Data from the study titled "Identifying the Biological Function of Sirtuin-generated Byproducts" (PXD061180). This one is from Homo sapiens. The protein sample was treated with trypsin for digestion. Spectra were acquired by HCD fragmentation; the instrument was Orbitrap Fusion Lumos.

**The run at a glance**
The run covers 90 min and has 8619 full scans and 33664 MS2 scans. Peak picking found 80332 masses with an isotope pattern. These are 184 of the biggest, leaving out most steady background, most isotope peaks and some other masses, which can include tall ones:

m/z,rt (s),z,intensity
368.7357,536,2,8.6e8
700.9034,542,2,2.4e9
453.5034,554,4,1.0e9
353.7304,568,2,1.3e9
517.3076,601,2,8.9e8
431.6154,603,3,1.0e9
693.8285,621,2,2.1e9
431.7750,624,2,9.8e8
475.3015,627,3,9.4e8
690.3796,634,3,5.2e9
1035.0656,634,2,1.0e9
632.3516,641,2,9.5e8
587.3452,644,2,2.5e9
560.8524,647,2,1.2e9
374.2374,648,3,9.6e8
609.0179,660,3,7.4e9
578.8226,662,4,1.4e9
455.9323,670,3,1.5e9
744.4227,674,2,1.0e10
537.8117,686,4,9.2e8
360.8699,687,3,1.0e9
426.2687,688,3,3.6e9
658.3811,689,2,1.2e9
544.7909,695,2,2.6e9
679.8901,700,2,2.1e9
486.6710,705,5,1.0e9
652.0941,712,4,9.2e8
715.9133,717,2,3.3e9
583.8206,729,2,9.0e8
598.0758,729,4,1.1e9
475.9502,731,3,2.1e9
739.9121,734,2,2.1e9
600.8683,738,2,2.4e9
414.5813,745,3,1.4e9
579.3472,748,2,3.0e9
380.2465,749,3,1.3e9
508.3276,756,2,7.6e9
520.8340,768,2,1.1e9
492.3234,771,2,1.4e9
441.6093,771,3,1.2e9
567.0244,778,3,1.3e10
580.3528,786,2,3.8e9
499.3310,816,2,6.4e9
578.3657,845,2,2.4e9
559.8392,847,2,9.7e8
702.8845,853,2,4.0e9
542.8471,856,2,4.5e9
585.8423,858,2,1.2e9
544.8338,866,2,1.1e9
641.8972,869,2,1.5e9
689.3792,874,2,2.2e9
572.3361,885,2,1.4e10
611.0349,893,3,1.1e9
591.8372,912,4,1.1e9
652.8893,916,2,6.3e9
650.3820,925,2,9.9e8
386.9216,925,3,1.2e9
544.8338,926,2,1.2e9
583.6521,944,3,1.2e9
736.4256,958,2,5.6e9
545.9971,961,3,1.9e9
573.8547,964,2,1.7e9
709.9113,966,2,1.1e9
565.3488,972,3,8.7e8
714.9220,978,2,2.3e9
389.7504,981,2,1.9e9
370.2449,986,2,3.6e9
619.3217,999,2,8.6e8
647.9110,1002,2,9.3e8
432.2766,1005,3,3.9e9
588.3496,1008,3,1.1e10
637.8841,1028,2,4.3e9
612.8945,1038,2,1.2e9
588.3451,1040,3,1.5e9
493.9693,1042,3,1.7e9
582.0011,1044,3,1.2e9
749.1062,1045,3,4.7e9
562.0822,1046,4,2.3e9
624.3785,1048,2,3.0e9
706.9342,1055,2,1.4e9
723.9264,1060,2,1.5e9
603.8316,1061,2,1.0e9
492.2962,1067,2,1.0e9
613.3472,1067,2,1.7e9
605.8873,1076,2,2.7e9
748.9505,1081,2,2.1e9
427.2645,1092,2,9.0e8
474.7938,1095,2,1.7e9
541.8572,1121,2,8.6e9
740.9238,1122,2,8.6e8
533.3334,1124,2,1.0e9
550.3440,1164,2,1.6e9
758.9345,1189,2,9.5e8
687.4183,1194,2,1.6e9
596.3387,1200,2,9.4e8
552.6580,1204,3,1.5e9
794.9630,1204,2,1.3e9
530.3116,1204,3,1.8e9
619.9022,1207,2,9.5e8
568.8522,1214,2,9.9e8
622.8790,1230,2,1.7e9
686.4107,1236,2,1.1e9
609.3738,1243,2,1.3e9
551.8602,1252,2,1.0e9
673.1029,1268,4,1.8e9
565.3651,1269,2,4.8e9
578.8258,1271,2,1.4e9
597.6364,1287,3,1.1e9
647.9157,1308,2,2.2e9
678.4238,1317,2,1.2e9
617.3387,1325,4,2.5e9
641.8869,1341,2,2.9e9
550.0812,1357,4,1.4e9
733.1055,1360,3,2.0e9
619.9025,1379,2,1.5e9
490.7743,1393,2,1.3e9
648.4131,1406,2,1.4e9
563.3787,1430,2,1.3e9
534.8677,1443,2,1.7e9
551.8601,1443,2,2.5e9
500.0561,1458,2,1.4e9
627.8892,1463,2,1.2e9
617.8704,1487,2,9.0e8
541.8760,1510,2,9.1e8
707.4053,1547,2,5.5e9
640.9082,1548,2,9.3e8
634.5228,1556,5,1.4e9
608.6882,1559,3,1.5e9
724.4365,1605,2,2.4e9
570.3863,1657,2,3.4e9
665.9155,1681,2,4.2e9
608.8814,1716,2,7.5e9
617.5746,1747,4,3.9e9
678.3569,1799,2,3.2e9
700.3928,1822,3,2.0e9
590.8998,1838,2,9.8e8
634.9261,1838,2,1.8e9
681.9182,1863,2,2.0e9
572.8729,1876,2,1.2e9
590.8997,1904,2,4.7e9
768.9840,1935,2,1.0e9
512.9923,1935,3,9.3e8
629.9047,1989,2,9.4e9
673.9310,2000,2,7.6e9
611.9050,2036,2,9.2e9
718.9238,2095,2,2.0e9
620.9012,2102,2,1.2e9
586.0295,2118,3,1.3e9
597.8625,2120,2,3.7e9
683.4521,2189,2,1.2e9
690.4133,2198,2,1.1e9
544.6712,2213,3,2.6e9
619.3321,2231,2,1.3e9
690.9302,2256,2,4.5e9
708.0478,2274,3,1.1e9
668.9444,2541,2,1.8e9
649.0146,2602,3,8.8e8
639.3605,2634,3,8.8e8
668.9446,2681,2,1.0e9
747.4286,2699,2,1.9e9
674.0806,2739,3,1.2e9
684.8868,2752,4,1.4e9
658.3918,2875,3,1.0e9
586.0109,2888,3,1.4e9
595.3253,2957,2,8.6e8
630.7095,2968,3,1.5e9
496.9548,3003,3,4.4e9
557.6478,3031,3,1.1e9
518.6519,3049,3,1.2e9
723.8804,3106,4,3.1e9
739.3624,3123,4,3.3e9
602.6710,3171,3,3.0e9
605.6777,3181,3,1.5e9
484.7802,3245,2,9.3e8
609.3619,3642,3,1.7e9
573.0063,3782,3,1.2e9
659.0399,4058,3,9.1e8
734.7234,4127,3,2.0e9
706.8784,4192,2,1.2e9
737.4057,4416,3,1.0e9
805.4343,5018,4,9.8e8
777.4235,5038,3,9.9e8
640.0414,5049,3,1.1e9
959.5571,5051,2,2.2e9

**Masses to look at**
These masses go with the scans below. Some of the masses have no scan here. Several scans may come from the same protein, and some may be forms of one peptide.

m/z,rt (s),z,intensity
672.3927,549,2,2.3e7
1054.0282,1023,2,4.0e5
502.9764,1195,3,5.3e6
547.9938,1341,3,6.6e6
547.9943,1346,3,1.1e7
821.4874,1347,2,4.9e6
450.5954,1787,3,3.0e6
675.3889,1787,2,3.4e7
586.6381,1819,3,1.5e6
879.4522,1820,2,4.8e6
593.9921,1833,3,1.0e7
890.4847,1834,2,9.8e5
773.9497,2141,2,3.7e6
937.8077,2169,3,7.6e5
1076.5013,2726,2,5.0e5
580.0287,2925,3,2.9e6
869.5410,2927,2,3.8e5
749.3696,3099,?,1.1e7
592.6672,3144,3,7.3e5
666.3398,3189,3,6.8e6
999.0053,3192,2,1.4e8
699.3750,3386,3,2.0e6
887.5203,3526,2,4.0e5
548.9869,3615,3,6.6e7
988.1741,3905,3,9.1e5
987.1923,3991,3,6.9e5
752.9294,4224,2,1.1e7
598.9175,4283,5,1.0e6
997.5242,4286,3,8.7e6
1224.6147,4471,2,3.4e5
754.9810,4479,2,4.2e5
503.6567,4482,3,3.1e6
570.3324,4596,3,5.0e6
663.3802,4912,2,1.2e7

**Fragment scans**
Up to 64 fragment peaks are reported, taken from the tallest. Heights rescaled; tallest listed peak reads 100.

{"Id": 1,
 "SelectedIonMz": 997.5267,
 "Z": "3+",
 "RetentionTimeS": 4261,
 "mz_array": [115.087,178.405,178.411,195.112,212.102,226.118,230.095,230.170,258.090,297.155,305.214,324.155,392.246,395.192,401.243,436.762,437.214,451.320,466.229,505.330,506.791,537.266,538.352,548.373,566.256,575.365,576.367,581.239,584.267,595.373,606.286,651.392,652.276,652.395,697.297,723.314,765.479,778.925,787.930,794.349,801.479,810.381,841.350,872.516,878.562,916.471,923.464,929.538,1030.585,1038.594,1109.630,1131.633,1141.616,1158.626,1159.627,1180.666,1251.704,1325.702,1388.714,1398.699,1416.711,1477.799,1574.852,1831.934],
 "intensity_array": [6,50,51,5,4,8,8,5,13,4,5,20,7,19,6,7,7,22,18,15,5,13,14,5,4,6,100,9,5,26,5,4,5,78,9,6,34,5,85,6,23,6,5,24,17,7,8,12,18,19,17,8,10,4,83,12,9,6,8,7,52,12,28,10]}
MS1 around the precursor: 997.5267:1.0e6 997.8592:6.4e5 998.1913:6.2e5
Peak assignments:
195.11 PP internal
226.12 PQ internal
230.10 PC(cam)-CO internal
258.09 PC(cam) internal
297.16 APQ internal
305.21 intact tag
324.16 PPE internal
392.25 b1+
395.19 PPEA internal
451.32 y1+
466.23 PPEAA internal
505.33 b2+
537.27 PPEAAA internal
538.35 y2+
548.37 a3+
576.37 b3+
581.24 PC(cam)PPE internal
584.27 PQAGTE internal
595.37 y3+
652.28 PC(cam)PPEA internal
652.40 y4+
765.48 y5+
778.93 y13-H2O++
787.93 y13++
801.48 b5+
872.52 b6+
878.56 y6+
916.47 y15++
929.54 b7+
1030.59 b8+
1038.59 y7+
1109.63 y8+
1131.63 a9+
1141.62 b9-H2O+
1159.63 b9+
1180.67 y9+
1251.70 y10+
1388.71 a11+
1398.70 b11-H2O+
1416.71 b11+
1477.80 y12+
1574.85 y13+
1831.93 y15+
ID: (tmtpro)-SLAPQAGTEPC(cam)PPEAAAC(cam)LLGGSK(tmtpro)
Probability correct: 99%
From: Cation-independent mannose-6-phosphate receptor (IGF2R, P11717)

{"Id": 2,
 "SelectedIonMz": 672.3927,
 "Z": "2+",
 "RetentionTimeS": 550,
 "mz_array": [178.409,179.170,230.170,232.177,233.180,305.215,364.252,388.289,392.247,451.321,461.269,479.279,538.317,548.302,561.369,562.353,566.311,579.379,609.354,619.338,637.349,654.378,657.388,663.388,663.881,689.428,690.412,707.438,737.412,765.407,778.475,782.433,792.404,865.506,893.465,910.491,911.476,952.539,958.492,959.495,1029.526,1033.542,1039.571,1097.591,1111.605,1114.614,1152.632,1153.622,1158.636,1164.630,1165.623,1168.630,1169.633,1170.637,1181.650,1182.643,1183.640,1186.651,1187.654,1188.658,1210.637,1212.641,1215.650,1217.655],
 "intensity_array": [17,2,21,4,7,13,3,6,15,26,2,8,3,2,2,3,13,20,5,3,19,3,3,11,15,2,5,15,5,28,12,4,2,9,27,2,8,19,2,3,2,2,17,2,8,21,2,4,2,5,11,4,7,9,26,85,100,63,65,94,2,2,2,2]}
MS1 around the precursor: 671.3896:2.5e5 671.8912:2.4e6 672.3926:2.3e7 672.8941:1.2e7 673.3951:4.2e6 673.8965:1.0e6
Peak assignments:
305.22 intact tag
364.25 a1+
392.25 b1+
451.32 y1+
461.27 b2-H2O+
479.28 b2+
538.32 a3+
548.30 b3-H2O+
561.37 y2-H2O+
562.35 y2-NH3+
566.31 b3+
579.38 y2+
609.35 a4+
619.34 b4-H2O+
637.35 b4+
663.39 p-H2O++
663.88 p-NH3++
689.43 y3-H2O+
690.41 y3-NH3+
707.44 y3+
737.41 a5+
765.41 b5+
778.48 y4+
865.51 y5+
893.47 b6+
952.54 y6+
ID: (tmtpro)-SSSAQQK(tmtpro)
Probability correct: 99%
From: Cation-independent mannose-6-phosphate receptor (IGF2R, P11717)

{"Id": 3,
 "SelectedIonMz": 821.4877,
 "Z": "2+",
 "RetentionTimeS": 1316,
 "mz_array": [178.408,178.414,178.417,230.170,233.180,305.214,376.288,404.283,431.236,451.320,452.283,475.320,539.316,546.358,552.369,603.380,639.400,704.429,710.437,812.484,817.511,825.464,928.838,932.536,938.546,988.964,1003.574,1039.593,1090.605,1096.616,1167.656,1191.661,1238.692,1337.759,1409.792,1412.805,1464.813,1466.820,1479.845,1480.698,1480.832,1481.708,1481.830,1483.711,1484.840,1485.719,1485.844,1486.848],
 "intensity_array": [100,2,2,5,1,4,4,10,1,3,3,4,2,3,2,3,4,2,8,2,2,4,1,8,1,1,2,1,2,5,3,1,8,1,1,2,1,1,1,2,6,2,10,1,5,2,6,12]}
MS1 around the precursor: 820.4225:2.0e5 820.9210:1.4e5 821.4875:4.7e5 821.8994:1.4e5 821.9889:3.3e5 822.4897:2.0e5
Peak assignments:
305.21 intact tag
376.29 a1+
404.28 b1+
451.32 y1+
475.32 b2+
546.36 b3+
552.37 y2+
603.38 b4+
639.40 y3+
704.43 b5+
710.44 y4+
812.48 p-H2O++
817.51 b6+
825.46 y5+
932.54 b7+
938.55 y6+
1003.57 b8+
1039.59 y7+
1090.61 b9+
1096.62 y8+
1167.66 y9+
1191.66 b10+
1238.69 y10+
ID: (tmtpro)-VAAGTLDASTK(tmtpro)
Probability correct: 99%
From: Condensin complex subunit 2 (NCAPH, Q15003)

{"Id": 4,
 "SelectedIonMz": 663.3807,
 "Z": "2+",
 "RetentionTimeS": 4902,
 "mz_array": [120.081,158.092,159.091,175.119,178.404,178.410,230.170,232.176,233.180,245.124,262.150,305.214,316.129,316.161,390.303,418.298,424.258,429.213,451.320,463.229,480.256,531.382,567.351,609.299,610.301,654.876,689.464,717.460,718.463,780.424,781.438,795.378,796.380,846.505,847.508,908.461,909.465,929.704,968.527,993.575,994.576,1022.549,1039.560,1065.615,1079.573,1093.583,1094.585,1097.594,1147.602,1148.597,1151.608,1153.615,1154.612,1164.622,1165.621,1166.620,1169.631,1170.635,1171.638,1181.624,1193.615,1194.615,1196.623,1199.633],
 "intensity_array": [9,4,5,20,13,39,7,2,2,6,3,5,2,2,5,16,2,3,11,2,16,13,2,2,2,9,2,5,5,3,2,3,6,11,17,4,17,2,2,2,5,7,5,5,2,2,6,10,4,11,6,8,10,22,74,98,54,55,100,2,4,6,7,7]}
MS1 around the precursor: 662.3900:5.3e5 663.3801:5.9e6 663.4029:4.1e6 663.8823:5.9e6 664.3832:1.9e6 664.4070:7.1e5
Peak assignments:
120.08 Imm-F
158.09 y1-NH3+
159.09 Imm-W
175.12 y1+
245.12 y2-NH3+
262.15 y2+
305.21 intact tag
316.16 y3-NH3+
390.30 a1+
418.30 b1+
463.23 y4-NH3+
480.26 y4+
531.38 b2+
609.30 y5+
689.46 a3+
717.46 b3+
795.38 y6+
846.51 b4+
908.46 y7+
993.58 b5+
ID: (tmtpro)-LLWEFASR
Probability correct: 99%
From: Deoxyguanosine kinase, mitochondrial (DGUOK, Q16854)

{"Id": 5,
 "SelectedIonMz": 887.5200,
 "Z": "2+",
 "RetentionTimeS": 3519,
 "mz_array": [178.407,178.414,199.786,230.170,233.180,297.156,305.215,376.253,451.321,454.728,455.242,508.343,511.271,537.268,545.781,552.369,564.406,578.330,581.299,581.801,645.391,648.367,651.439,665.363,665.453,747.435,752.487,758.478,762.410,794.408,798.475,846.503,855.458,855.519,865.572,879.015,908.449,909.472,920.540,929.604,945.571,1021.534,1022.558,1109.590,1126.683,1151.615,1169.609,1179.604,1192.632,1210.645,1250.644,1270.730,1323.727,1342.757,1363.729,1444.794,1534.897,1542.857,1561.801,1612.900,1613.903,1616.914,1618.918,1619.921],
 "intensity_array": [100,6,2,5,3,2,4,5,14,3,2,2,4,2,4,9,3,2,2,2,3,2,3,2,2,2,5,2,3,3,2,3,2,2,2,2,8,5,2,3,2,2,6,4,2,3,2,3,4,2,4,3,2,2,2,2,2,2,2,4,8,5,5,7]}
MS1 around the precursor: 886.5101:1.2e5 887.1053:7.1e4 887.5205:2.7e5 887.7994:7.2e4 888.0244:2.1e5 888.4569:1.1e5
Peak assignments:
305.22 intact tag
376.25 b1+
451.32 y1+
564.41 y2+
648.37 b4+
665.45 y3+
752.49 y4+
762.41 b5+
865.57 y5+
879.02 p-NH3++
909.47 b6+
1022.56 b7+
1109.59 b8+
1126.68 y7+
1192.63 b9-H2O+
1210.65 b9+
1270.73 y9+
1323.73 b10+
ID: (tmtpro)-AQGSNFLSTLK(tmtpro)
Probability correct: 99%
From: Palmitoyltransferase ZDHHC18 (ZDHHC18, Q9NUE0)

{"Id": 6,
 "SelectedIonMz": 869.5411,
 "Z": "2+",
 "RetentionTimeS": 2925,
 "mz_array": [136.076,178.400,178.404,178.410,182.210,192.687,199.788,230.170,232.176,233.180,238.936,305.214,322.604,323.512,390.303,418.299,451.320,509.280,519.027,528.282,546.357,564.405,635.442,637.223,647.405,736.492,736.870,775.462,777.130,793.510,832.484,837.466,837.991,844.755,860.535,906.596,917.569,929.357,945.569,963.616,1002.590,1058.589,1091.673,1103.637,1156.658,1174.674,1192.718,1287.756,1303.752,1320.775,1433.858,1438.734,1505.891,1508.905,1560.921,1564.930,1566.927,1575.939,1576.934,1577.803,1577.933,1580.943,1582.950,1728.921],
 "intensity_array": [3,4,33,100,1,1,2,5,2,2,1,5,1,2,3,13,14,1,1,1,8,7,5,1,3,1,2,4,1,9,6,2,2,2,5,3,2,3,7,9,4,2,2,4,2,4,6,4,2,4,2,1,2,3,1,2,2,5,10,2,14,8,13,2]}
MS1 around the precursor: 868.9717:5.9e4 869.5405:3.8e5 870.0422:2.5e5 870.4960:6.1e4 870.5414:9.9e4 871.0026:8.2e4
Peak assignments:
305.21 intact tag
390.30 a1+
418.30 b1+
451.32 y1+
546.36 b2+
564.41 y2+
635.44 y3+
647.41 b3+
736.49 y4+
775.46 b4+
793.51 y5+
832.48 b5+
860.54 p-H2O++
906.60 y6+
917.57 a6+
945.57 b6+
963.62 y7+
1002.59 b7+
1091.67 y8+
1103.64 b8+
1156.66 b9-H2O+
1174.67 b9+
1192.72 y9+
1287.76 b10+
1303.75 y10-NH3+
1320.78 y10+
ID: (tmtpro)-LQTQGLGTALK(tmtpro)
Probability correct: 99%
From: ERO1-like protein alpha (ERO1A, Q96HE7) (or a close relative)

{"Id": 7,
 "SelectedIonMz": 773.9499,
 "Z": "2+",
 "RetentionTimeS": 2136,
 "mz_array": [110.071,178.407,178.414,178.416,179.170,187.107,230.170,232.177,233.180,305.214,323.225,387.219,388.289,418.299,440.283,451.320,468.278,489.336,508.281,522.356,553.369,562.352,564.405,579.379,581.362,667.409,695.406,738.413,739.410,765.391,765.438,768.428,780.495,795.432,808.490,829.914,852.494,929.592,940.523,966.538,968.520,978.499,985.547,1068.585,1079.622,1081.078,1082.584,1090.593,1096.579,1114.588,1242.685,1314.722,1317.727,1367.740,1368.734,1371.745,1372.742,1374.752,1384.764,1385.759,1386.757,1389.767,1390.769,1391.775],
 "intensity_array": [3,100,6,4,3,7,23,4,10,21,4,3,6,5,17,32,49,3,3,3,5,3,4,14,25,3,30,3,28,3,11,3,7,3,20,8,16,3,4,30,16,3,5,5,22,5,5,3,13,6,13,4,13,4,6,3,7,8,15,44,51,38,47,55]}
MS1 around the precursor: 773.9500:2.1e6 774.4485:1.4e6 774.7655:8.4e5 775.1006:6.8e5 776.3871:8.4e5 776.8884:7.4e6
Peak assignments:
305.21 intact tag
440.28 a1+
451.32 y1+
468.28 b1+
553.37 a2+
562.35 y2-NH3+
579.38 y2+
581.36 b2+
667.41 a3+
695.41 b3+
739.41 y3+
765.44 p-NH3++
780.50 a4+
808.49 b4+
852.49 y4+
940.52 a5+
966.54 y5+
968.52 b5+
1068.59 a6+
1079.62 y6+
1096.58 b6+
ID: (tmtpro)-YINLC(cam)QK(tmtpro)
Probability correct: 99%
From: Cation-independent mannose-6-phosphate receptor (IGF2R, P11717)

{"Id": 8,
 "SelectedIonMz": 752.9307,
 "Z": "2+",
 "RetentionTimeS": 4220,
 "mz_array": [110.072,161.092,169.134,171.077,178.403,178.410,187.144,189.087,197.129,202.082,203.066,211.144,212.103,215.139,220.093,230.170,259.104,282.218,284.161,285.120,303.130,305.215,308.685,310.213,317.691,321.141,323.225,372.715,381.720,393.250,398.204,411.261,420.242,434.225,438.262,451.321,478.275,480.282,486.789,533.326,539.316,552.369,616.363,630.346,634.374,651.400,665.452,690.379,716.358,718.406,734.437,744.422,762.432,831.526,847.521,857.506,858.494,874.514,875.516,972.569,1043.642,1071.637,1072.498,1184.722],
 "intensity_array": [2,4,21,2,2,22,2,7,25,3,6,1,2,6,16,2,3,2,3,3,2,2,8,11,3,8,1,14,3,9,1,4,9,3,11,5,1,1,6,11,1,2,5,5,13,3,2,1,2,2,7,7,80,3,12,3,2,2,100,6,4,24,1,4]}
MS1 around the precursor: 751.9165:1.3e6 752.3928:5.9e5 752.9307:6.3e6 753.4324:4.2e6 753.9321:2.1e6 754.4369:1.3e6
Peak assignments:
161.09 TS-CO internal
169.13 PV-CO internal
171.08 TS-H2O internal
187.14 LT-CO internal
189.09 TS internal
197.13 PV internal
202.08 y2-H2O+
203.07 y2-NH3+
211.14 LP internal
215.14 LT internal
220.09 y2+
303.13 y3-H2O+
305.22 intact tag
310.21 LPV internal
321.14 y3+
411.26 PVIT internal
420.24 b1+
434.23 y4+
533.33 b2+
616.36 b3-H2O+
630.35 y6+
634.37 b3+
734.44 a4+
744.42 p-NH3++
762.43 b4+
847.52 a5+
857.51 b5-H2O+
858.49 b5-NH3+
875.52 b5+
972.57 b6+
1043.64 a7+
1071.64 b7+
1184.72 b8+
ID: (tmtpro)-DLTQLPVITSN
Probability correct: 99%
From: Protein transport protein Sec24B (SEC24B, O95487)

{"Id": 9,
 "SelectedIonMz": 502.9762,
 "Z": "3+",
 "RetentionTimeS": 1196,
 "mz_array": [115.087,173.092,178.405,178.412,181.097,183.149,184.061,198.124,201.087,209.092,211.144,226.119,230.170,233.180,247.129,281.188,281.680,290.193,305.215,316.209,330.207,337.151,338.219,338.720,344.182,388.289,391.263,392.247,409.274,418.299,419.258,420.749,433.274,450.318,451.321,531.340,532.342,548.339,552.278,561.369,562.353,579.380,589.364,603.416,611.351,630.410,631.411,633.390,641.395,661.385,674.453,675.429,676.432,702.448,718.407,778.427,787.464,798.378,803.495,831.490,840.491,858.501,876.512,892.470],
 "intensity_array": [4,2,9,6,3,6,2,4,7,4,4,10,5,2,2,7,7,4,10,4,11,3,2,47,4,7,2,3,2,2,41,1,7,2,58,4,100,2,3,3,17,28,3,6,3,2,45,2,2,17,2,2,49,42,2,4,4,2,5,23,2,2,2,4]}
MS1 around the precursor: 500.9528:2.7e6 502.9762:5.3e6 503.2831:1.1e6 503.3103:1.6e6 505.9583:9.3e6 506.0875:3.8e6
Peak assignments:
173.09 AE-CO internal
198.12 PQ-CO internal
201.09 AE internal
226.12 PQ internal
281.68 y2-NH3++
290.19 y2++
305.22 intact tag
330.21 y3-NH3++
338.72 y3++
391.26 a1+
419.26 b1+
451.32 y1+
532.34 b2+
561.37 y2-H2O+
562.35 y2-NH3+
579.38 y2+
603.42 a3+
631.41 b3+
674.45 a4+
676.43 y3+
702.45 b4+
787.46 y4-H2O+
803.50 a5+
831.49 b5+
858.50 y5-H2O+
876.51 y5+
ID: (tmtpro)-NLVAEPQK(tmtpro)
Probability correct: 99%
From: Condensin complex subunit 2 (NCAPH, Q15003)

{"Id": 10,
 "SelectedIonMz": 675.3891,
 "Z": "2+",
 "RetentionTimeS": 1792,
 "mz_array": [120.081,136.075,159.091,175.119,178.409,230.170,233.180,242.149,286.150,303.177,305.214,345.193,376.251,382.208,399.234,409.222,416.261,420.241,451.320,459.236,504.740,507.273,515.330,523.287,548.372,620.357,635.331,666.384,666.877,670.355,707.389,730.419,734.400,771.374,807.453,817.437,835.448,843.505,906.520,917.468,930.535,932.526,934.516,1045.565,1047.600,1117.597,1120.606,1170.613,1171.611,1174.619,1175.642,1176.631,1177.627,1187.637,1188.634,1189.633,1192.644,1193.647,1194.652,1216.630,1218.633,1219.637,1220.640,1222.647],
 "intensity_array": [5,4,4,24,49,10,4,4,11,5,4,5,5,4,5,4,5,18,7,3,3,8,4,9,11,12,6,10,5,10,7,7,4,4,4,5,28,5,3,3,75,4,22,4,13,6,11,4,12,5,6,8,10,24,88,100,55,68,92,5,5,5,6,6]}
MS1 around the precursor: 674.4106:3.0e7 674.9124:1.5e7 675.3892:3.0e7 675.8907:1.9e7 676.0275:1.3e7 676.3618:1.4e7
Peak assignments:
175.12 y1+
286.15 y2-NH3+
303.18 y2+
305.21 intact tag
399.23 y3-NH3+
416.26 y3+
420.24 b1+
507.27 b2+
515.33 y4+
620.36 b3+
666.38 p-H2O++
666.88 p-NH3++
707.39 b4+
730.42 y6+
807.45 a5+
817.44 b5-H2O+
835.45 b5+
843.51 y7+
906.52 a6+
930.54 y8+
934.52 b6+
1047.60 b7+
ID: (tmtpro)-DSLSQVLQR
Probability correct: 99%
From: Biogenesis of lysosome-related organelles complex 1 subunit 5 (BLOC1S5, Q8TDH9)

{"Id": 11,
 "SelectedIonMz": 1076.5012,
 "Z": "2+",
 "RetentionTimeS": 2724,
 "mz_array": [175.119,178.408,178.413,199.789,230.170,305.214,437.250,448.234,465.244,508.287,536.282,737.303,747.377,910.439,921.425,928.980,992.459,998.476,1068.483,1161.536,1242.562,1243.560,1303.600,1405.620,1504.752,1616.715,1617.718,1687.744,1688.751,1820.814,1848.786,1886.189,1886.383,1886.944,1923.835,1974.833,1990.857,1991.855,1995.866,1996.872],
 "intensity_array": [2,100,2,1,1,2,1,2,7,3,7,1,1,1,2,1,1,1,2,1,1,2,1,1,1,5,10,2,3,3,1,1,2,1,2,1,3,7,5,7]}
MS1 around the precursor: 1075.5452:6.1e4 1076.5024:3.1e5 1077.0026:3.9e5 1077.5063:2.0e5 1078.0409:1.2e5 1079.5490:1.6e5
Peak assignments:
175.12 y1+
305.21 intact tag
437.25 a1+
448.23 y3+
465.24 b1+
508.29 a2+
536.28 b2+
737.30 y5+
747.38 b4+
910.44 b5+
921.43 y7+
992.46 y8+
1242.56 y10+
1405.62 y11+
1616.72 y13+
1617.72 y13+ M+1
1687.74 y14+
1688.75 y14+ M+1
ID: (tmtpro)-C(cam)APNYSYAALC(cam)EC(cam)LR
Probability correct: 99%
From: NudC domain-containing protein 1 (NUDCD1, Q96RS6)

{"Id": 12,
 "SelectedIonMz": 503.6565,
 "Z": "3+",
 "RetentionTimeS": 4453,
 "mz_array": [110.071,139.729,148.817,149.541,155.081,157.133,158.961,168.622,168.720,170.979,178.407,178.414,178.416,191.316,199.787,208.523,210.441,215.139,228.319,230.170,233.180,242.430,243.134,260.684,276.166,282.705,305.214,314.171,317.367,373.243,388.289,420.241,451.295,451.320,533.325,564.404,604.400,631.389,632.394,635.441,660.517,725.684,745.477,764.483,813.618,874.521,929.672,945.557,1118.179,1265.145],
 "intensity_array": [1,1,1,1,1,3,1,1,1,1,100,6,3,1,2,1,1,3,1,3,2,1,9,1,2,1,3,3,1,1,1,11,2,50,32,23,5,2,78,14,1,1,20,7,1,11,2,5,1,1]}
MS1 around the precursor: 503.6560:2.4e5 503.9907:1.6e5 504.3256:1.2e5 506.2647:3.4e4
Peak assignments:
215.14 IE-CO internal
243.13 IE internal
282.71 y2++
305.21 intact tag
314.17 IEA internal
420.24 b1+
451.32 y1+
533.33 b2+
564.40 y2+
604.40 a3+
632.39 b3+
635.44 y3+
745.48 b4+
764.48 y4+
874.52 b5+
945.56 b6+
ID: (tmtpro)-DLVIEALK(tmtpro)
Probability correct: 99%
From: CTTNBP2 N-terminal-like protein (CTTNBP2NL, Q9P2B4)

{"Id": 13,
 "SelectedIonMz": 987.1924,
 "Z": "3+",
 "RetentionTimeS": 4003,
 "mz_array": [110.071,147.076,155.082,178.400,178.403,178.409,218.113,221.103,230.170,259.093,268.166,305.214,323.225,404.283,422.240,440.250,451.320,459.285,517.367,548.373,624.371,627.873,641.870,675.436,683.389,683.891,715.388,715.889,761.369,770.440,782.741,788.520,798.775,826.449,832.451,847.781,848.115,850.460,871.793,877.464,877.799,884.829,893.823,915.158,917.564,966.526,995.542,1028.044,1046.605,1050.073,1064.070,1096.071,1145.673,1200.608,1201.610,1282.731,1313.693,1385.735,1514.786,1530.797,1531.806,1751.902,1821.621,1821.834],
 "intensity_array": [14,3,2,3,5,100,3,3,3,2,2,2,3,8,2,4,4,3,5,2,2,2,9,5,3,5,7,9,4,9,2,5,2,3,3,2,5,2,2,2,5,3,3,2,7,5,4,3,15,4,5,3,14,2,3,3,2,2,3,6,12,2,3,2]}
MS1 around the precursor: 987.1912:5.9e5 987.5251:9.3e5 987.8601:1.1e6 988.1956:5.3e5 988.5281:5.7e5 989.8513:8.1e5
Peak assignments:
110.07 Imm-H
147.08 y1+
218.11 y2+
268.17 PGI internal
305.21 intact tag
404.28 b1+
440.25 PGITA internal
517.37 b2+
641.87 b9++
675.44 b4+
715.39 b10++
715.89 b10++ M+1
770.44 y8+
788.52 b5+
917.56 b6+
1046.61 b7+
1145.67 b8+
1282.73 b9+
1530.80 y15+
1751.90 b13-NH3+
ID: (tmtpro)-VIGTLEEVHM(ox)PQNGINHPGITALAQ
Probability correct: 99%
From: Ran GTPase-activating protein 1 (RANGAP1, P46060)

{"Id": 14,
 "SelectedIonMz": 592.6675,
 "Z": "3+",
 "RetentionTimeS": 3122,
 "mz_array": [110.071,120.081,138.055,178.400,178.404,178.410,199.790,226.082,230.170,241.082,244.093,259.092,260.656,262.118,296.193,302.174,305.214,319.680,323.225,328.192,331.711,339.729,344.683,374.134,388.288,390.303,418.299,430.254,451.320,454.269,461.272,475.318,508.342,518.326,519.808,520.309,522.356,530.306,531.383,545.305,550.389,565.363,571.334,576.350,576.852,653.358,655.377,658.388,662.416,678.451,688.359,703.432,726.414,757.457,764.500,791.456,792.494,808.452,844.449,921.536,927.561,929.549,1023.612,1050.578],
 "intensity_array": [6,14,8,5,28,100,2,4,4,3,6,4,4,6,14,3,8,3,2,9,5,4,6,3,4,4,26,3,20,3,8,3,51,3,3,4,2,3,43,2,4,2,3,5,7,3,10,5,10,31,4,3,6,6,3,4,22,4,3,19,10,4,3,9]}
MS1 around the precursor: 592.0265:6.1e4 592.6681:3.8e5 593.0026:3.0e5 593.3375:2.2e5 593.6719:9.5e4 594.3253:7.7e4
Peak assignments:
120.08 Imm-F
226.08 NE-H2O internal
241.08 EE-H2O internal
244.09 NE internal
259.09 EE internal
262.12 FN internal
296.19 y3-CH4SO++
305.21 intact tag
319.68 y3-NH3++
328.19 y3++
390.30 a1+
418.30 b1+
451.32 y1+
508.34 y2+
531.38 b2+
571.33 p-CH4SO+++
655.38 y3+
662.42 y4-CH4SO+
678.45 b3+
726.41 y4+
764.50 a4+
791.46 y5-CH4SO+
792.49 b4+
921.54 b5+
1050.58 b6+
ID: (tmtpro)-LLFNEEAM(ox)GK(tmtpro)
Probability correct: 99%
From: T-complex protein 11-like protein 2 (TCP11L2, Q8N4U5)

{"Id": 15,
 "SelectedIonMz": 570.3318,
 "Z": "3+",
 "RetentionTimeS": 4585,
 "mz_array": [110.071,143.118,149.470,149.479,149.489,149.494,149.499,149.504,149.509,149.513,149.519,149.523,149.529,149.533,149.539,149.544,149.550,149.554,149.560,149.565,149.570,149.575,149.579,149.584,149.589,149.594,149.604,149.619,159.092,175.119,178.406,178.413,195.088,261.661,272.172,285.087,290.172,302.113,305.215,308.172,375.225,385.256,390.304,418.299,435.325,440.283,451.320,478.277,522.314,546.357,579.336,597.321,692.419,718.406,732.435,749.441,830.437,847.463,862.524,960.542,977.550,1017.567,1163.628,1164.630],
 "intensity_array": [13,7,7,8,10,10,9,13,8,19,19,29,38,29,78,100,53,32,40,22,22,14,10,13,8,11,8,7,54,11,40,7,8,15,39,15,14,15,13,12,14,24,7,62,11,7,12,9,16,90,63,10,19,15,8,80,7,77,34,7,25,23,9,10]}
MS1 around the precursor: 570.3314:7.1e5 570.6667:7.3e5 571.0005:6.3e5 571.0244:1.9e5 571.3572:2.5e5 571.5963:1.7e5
Peak assignments:
110.07 Imm-H
159.09 Imm-W
175.12 y1+
195.09 GH internal
261.66 y4++
272.17 y2+
290.17 y5++
302.11 WD internal
305.22 intact tag
308.17 LGH internal
375.23 y7++
385.26 y3+
390.30 a1+
418.30 b1+
522.31 y4+
546.36 b2+
579.34 y5+
692.42 y6+
732.44 b3+
749.44 y7+
830.44 b4-NH3+
847.46 b4+
862.52 y8+
960.54 b5+
977.55 y9+
1017.57 b6+
1163.63 y10+
1164.63 y10+ M+1
ID: (tmtpro)-LQWDLGLGHLPR
Probability correct: 99%
From: RRP12-like protein (RRP12, Q5JTH9)

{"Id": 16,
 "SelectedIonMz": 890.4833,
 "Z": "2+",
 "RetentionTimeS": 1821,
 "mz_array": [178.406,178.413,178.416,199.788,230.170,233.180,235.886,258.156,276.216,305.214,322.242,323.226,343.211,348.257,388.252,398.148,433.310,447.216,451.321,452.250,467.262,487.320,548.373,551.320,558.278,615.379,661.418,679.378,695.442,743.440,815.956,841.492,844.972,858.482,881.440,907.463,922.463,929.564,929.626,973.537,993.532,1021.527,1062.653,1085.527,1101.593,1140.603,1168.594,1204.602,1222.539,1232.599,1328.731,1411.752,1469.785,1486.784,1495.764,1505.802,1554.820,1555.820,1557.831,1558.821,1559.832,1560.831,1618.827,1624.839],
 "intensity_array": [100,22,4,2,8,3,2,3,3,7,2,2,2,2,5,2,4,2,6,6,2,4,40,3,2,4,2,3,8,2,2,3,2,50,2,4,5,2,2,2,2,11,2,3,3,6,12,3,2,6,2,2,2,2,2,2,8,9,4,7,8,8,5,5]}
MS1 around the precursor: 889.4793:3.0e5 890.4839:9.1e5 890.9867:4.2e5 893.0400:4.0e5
Peak assignments:
305.21 intact tag
433.31 y1-H2O+
451.32 y1+
452.25 b1+
487.32 b2-CH4SO+
548.37 y2+
551.32 b2+
615.38 b3-CH4SO+
679.38 b3+
695.44 y3+
743.44 b4-CH4SO+
858.48 p-CH4SO++
922.46 b5+
973.54 y5+
1021.53 b6-CH4SO+
1085.53 b6+
1101.59 y6+
1168.59 b7-CH4SO+
1204.60 a7+
1232.60 b7+
1328.73 y8+
ID: (tmtpro)-M(ox)VQQDYFPK(tmtpro)
Probability correct: 99%
From: Ran GTPase-activating protein 1 (RANGAP1, P46060)

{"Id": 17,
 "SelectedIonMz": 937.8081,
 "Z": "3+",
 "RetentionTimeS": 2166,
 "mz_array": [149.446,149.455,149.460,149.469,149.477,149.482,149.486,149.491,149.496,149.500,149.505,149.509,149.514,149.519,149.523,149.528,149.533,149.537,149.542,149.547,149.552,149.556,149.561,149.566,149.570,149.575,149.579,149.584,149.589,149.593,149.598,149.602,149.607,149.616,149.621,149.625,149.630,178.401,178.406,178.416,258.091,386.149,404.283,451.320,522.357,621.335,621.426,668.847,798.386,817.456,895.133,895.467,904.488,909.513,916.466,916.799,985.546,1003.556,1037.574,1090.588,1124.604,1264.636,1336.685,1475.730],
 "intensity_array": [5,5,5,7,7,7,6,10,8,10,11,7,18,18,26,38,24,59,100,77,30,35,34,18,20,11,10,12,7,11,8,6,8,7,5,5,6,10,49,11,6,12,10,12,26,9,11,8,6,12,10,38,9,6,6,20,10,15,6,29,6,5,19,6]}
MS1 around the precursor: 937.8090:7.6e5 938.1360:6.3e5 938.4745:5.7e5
Peak assignments:
404.28 b1+
451.32 y1+
522.36 y2+
621.34 b3+
621.43 y3+
668.85 y10++
817.46 b5+
904.49 b6+
909.51 y5+
985.55 b7-H2O+
1003.56 b7+
1037.57 y7+
1090.59 b8+
1124.60 y8+
1336.69 y10+
1475.73 b11+
ID: (tmtpro)-VC(cam)GPVSVSPC(cam)QPDSGAC(cam)QVAK(tmtpro)
Probability correct: 99%
From: Cation-independent mannose-6-phosphate receptor (IGF2R, P11717)

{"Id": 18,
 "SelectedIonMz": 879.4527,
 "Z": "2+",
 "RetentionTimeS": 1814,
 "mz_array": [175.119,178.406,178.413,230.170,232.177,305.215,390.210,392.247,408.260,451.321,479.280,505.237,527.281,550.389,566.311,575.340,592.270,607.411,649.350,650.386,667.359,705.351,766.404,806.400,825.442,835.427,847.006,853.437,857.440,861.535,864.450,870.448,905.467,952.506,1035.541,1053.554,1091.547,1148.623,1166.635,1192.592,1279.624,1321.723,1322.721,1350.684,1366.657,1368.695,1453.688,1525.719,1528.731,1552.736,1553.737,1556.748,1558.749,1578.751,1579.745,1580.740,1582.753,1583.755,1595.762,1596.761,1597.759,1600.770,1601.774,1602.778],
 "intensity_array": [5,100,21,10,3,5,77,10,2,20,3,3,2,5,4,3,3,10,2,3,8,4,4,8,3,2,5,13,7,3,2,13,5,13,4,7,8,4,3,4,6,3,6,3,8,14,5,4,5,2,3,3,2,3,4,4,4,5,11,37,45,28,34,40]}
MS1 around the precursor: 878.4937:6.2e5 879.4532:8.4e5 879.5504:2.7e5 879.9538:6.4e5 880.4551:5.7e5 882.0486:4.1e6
Peak assignments:
175.12 y1+
305.22 intact tag
390.21 y4+
392.25 b1+
479.28 b2+
505.24 y5+
566.31 b3+
592.27 y6+
649.35 b4-H2O+
667.36 b4+
705.35 y7+
806.40 y8+
825.44 a5+
835.43 b5-H2O+
853.44 b5+
870.45 p-H2O++
905.47 y9+
952.51 b6+
1035.54 b7-H2O+
1053.55 b7+
1091.55 y10+
1148.62 b8-H2O+
1166.64 b8+
1192.59 y11+
1279.62 y12+
1350.68 b10-H2O+
1366.66 y13+
1368.70 b10+
ID: (tmtpro)-SSSTWVTLSDGTGR
Probability correct: 99%
From: NudC domain-containing protein 1 (NUDCD1, Q96RS6)

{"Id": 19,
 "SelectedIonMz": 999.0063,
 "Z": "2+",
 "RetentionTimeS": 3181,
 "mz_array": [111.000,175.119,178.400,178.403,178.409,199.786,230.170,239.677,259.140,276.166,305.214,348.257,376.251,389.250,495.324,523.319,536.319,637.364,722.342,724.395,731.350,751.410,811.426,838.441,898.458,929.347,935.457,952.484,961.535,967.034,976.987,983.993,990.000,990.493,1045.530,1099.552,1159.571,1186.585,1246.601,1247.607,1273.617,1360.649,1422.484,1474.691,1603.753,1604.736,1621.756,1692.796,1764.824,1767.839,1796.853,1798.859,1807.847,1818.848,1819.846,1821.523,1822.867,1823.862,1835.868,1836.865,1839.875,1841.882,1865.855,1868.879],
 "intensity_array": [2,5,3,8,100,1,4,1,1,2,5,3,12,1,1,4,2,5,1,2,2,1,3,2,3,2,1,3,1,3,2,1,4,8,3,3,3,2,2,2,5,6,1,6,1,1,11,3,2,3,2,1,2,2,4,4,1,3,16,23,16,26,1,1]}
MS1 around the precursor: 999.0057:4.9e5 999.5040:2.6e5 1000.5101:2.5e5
Peak assignments:
175.12 y1+
259.14 y2-NH3+
276.17 y2+
305.21 intact tag
348.26 a1+
376.25 b1+
389.25 y3+
495.32 a2+
523.32 b2+
536.32 y4+
637.36 b3+
724.40 b4+
751.41 y6+
811.43 b5+
838.44 y7+
898.46 b6+
935.46 y8-NH3+
952.48 y8+
990.00 p-H2O++
990.49 p-NH3++
1045.53 b7+
1099.55 y9+
1159.57 b8+
1186.59 y10+
1246.60 b9+
1247.61 b9+ M+1
1273.62 y11+
1360.65 b10+
1474.69 y13+
1603.75 y14-H2O+
1604.74 y14-NH3+
1621.76 y14+
ID: (tmtpro)-AFNSSSFNSNTFLTR
Probability correct: 99%
From: Ran GTPase-activating protein 1 (RANGAP1, P46060)

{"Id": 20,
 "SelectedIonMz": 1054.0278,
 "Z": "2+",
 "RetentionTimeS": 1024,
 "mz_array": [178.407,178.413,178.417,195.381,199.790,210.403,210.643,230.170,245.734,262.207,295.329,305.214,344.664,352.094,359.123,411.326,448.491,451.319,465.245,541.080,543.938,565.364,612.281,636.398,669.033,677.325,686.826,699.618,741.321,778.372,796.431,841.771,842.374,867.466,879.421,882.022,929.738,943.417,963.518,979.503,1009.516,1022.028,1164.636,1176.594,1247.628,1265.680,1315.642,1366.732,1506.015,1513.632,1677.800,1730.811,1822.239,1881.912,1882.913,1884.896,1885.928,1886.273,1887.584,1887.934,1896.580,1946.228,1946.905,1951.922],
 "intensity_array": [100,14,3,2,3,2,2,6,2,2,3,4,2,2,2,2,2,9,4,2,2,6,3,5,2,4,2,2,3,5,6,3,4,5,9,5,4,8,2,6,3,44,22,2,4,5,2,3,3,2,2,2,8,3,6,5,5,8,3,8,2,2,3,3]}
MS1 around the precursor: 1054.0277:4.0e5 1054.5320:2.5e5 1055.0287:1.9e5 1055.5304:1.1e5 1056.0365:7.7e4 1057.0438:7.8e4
Peak assignments:
305.21 intact tag
451.32 y1+
465.25 b1+
565.36 y2+
612.28 b2+
636.40 y3+
677.33 b3-CH4SO+
741.32 b3+
778.37 b4-CH4SO+
796.43 y4+
842.37 b4+
867.47 y5+
879.42 b5-CH4SO+
943.42 b5+
963.52 y6-NH3+
1022.03 p-CH4SO++
1164.64 y8+
1176.59 b8-CH4SO+
1247.63 b9-CH4SO+
1265.68 y9+
1366.73 y10+
ID: (tmtpro)-C(cam)M(ox)ETTPSLAC(cam)ANK(tmtpro)
Probability correct: 99%
From: S-adenosyl-L-methionine-dependent tRNA 4-demethylwyosine synthase TYW1B (TYW1B, Q6NUM6) (or a close relative)

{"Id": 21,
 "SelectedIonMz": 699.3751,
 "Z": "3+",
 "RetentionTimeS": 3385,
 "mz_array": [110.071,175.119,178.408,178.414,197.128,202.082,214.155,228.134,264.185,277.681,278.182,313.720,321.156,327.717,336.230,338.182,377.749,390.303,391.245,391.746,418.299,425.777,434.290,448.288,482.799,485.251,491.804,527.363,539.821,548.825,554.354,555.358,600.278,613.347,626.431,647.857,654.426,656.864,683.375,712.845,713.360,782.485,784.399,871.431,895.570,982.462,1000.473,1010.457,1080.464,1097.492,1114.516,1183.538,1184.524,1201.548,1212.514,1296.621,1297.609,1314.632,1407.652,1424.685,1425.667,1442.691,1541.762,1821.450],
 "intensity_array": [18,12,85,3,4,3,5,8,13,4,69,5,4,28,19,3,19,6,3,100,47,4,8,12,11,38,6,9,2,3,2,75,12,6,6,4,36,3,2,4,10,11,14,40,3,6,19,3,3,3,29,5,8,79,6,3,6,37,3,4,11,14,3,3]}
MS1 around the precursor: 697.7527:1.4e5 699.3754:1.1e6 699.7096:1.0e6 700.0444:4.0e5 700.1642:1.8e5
Peak assignments:
110.07 Imm-H
175.12 y1+
202.08 SN internal
228.13 VQ internal
278.18 b2++
321.16 y2-NH3+
327.72 b3++
338.18 y2+
390.30 a1+
391.75 b4++
418.30 b1+
448.29 b5++
482.80 b6-H2O++
485.25 y3+
491.80 b6++
527.36 a2+
539.82 b7-H2O++
548.83 b7++
555.36 b2+
600.28 y4+
613.35 b8++
626.43 a3+
647.86 b9-H2O++
654.43 b3+
656.86 b9++
683.38 b10-H2O++
712.85 y12-H2O++
713.36 y5+
782.49 b4+
784.40 y6+
871.43 y7+
895.57 b5+
982.46 y8-H2O+
1000.47 y8+
1097.49 y9-NH3+
1114.52 y9+
1183.54 y10-H2O+
1184.52 y10-NH3+
1201.55 y10+
1296.62 y11-H2O+
1297.61 y11-NH3+
1314.63 y11+
1424.69 y12-H2O+
1425.67 y12-NH3+
1442.69 y12+
1541.76 y13+
ID: (tmtpro)-LHVQISNESAIDFYR
Probability correct: 99%
From: N-alpha-acetyltransferase 50 (NAA50, Q9GZZ1)

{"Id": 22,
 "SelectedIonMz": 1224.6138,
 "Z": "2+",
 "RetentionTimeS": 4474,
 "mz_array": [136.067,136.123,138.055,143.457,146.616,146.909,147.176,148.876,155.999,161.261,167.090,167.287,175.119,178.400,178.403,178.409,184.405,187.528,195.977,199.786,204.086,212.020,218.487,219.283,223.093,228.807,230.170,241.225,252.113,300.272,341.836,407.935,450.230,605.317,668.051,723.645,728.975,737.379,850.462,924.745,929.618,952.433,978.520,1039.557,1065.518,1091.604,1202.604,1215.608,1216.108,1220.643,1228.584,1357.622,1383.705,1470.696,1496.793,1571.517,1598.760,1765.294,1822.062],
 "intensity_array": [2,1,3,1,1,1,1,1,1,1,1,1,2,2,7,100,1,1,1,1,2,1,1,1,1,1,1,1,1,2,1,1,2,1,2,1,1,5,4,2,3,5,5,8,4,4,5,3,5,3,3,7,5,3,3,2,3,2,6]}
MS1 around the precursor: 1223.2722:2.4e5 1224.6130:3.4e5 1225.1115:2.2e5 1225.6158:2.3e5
Peak assignments:
175.12 y1+
450.23 y4+
737.38 y7+
850.46 y8+
952.43 b6+
978.52 y9+
1065.52 b7+
1091.60 y10+
1215.61 p-H2O++
1216.11 p-NH3++
1220.64 y11+
1228.58 b8+
1357.62 b9+
1383.71 y12+
1470.70 b10+
1496.79 y13+
1598.76 b11+
ID: (tmtpro)-TN(-nh3)GDNYLYEIQLSSITSSR
Probability correct: 35%
Lower-ranked matches: (tmtpro)-TNGDN(-nh3)YLYEIQLSSITSSR (35%)
The fragments leave the site open.
From: Cation-independent mannose-6-phosphate receptor (IGF2R, P11717), if the peptide is right

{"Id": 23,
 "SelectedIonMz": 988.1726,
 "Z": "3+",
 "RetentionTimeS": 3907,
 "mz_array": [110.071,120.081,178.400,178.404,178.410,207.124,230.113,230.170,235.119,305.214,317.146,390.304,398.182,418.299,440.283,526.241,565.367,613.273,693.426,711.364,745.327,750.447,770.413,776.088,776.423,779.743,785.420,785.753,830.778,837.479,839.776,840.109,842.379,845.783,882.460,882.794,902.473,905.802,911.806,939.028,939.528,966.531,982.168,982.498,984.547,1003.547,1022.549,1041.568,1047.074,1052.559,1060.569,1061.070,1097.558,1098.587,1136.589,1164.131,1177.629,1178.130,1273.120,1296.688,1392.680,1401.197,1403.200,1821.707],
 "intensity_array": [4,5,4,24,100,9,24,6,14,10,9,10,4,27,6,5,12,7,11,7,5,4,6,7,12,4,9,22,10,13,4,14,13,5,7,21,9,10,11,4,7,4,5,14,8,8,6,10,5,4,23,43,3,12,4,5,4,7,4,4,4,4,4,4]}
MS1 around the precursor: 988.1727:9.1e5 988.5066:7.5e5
Peak assignments: nothing assigned
ID: not identified

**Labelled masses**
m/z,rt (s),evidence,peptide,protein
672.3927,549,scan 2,(tmtpro)-SSSAQQK(tmtpro),IGF2R
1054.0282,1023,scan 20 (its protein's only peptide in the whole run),(tmtpro)-C(cam)M(ox)ETTPSLAC(cam)ANK(tmtpro),TYW1B (or a close relative) (rests on one peptide)
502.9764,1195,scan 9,(tmtpro)-NLVAEPQK(tmtpro),NCAPH
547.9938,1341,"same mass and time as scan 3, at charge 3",(tmtpro)-VAAGTLDASTK(tmtpro),NCAPH
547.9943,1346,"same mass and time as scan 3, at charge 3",(tmtpro)-VAAGTLDASTK(tmtpro),NCAPH
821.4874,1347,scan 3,(tmtpro)-VAAGTLDASTK(tmtpro),NCAPH
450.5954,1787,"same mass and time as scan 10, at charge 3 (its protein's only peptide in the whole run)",(tmtpro)-DSLSQVLQR,BLOC1S5 (rests on one peptide)
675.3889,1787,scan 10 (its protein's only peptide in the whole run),(tmtpro)-DSLSQVLQR,BLOC1S5 (rests on one peptide)
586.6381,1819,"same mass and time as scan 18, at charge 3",(tmtpro)-SSSTWVTLSDGTGR,NUDCD1
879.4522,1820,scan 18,(tmtpro)-SSSTWVTLSDGTGR,NUDCD1
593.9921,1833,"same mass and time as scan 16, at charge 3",(tmtpro)-M(ox)VQQDYFPK(tmtpro),RANGAP1
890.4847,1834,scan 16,(tmtpro)-M(ox)VQQDYFPK(tmtpro),RANGAP1
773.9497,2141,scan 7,(tmtpro)-YINLC(cam)QK(tmtpro),IGF2R
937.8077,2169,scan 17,(tmtpro)-VC(cam)GPVSVSPC(cam)QPDSGAC(cam)QVAK(tmtpro),IGF2R
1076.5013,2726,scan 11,(tmtpro)-C(cam)APNYSYAALC(cam)EC(cam)LR,NUDCD1
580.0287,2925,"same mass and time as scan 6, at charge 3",(tmtpro)-LQTQGLGTALK(tmtpro),ERO1A (or a close relative)
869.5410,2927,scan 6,(tmtpro)-LQTQGLGTALK(tmtpro),ERO1A (or a close relative)
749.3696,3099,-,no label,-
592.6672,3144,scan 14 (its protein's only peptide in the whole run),(tmtpro)-LLFNEEAM(ox)GK(tmtpro),TCP11L2 (rests on one peptide)
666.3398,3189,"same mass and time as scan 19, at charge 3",(tmtpro)-AFNSSSFNSNTFLTR,RANGAP1
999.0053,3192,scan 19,(tmtpro)-AFNSSSFNSNTFLTR,RANGAP1
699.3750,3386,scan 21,(tmtpro)-LHVQISNESAIDFYR,NAA50
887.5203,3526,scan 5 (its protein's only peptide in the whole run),(tmtpro)-AQGSNFLSTLK(tmtpro),ZDHHC18 (rests on one peptide)
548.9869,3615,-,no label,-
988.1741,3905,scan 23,no label,-
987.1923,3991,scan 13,(tmtpro)-VIGTLEEVHM(ox)PQNGINHPGITALAQ,RANGAP1
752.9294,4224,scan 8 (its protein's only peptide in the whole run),(tmtpro)-DLTQLPVITSN,SEC24B (rests on one peptide)
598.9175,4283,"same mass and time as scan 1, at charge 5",(tmtpro)-SLAPQAGTEPC(cam)PPEAAAC(cam)LLGGSK(tmtpro),IGF2R
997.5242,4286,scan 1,(tmtpro)-SLAPQAGTEPC(cam)PPEAAAC(cam)LLGGSK(tmtpro),IGF2R
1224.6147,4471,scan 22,(tmtpro)-TN(-nh3)GDNYLYEIQLSSITSSR (only a guess),"IGF2R, if the peptide is right"
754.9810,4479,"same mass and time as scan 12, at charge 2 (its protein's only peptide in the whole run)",(tmtpro)-DLVIEALK(tmtpro),CTTNBP2NL (rests on one peptide)
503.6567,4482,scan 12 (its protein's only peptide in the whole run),(tmtpro)-DLVIEALK(tmtpro),CTTNBP2NL (rests on one peptide)
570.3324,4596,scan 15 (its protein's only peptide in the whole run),(tmtpro)-LQWDLGLGHLPR,RRP12 (rests on one peptide)
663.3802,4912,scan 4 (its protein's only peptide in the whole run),(tmtpro)-LLWEFASR,DGUOK (rests on one peptide)

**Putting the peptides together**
- Scans 1, 2, 7 and 17: 4 peptides of Cation-independent mannose-6-phosphate receptor (IGF2R, P11717). These scans cover residues 663-683, 1410-1433, 2025-2031 and 2464-2470 of its 2491 residues. Scan 22 may belong here too.
- Scans 3 and 9: 2 peptides of Condensin complex subunit 2 (NCAPH, Q15003). These scans cover residues 153-163 and 620-627 of its 741 residues.
- Scans 11 and 18: 2 peptides of NudC domain-containing protein 1 (NUDCD1, Q96RS6). These scans cover residues 122-135 and 501-515 of its 583 residues.
- Scans 13, 16 and 19: 3 peptides of Ran GTPase-activating protein 1 (RANGAP1, P46060). These scans cover residues 206-230, 501-515 and 545-553 of its 587 residues.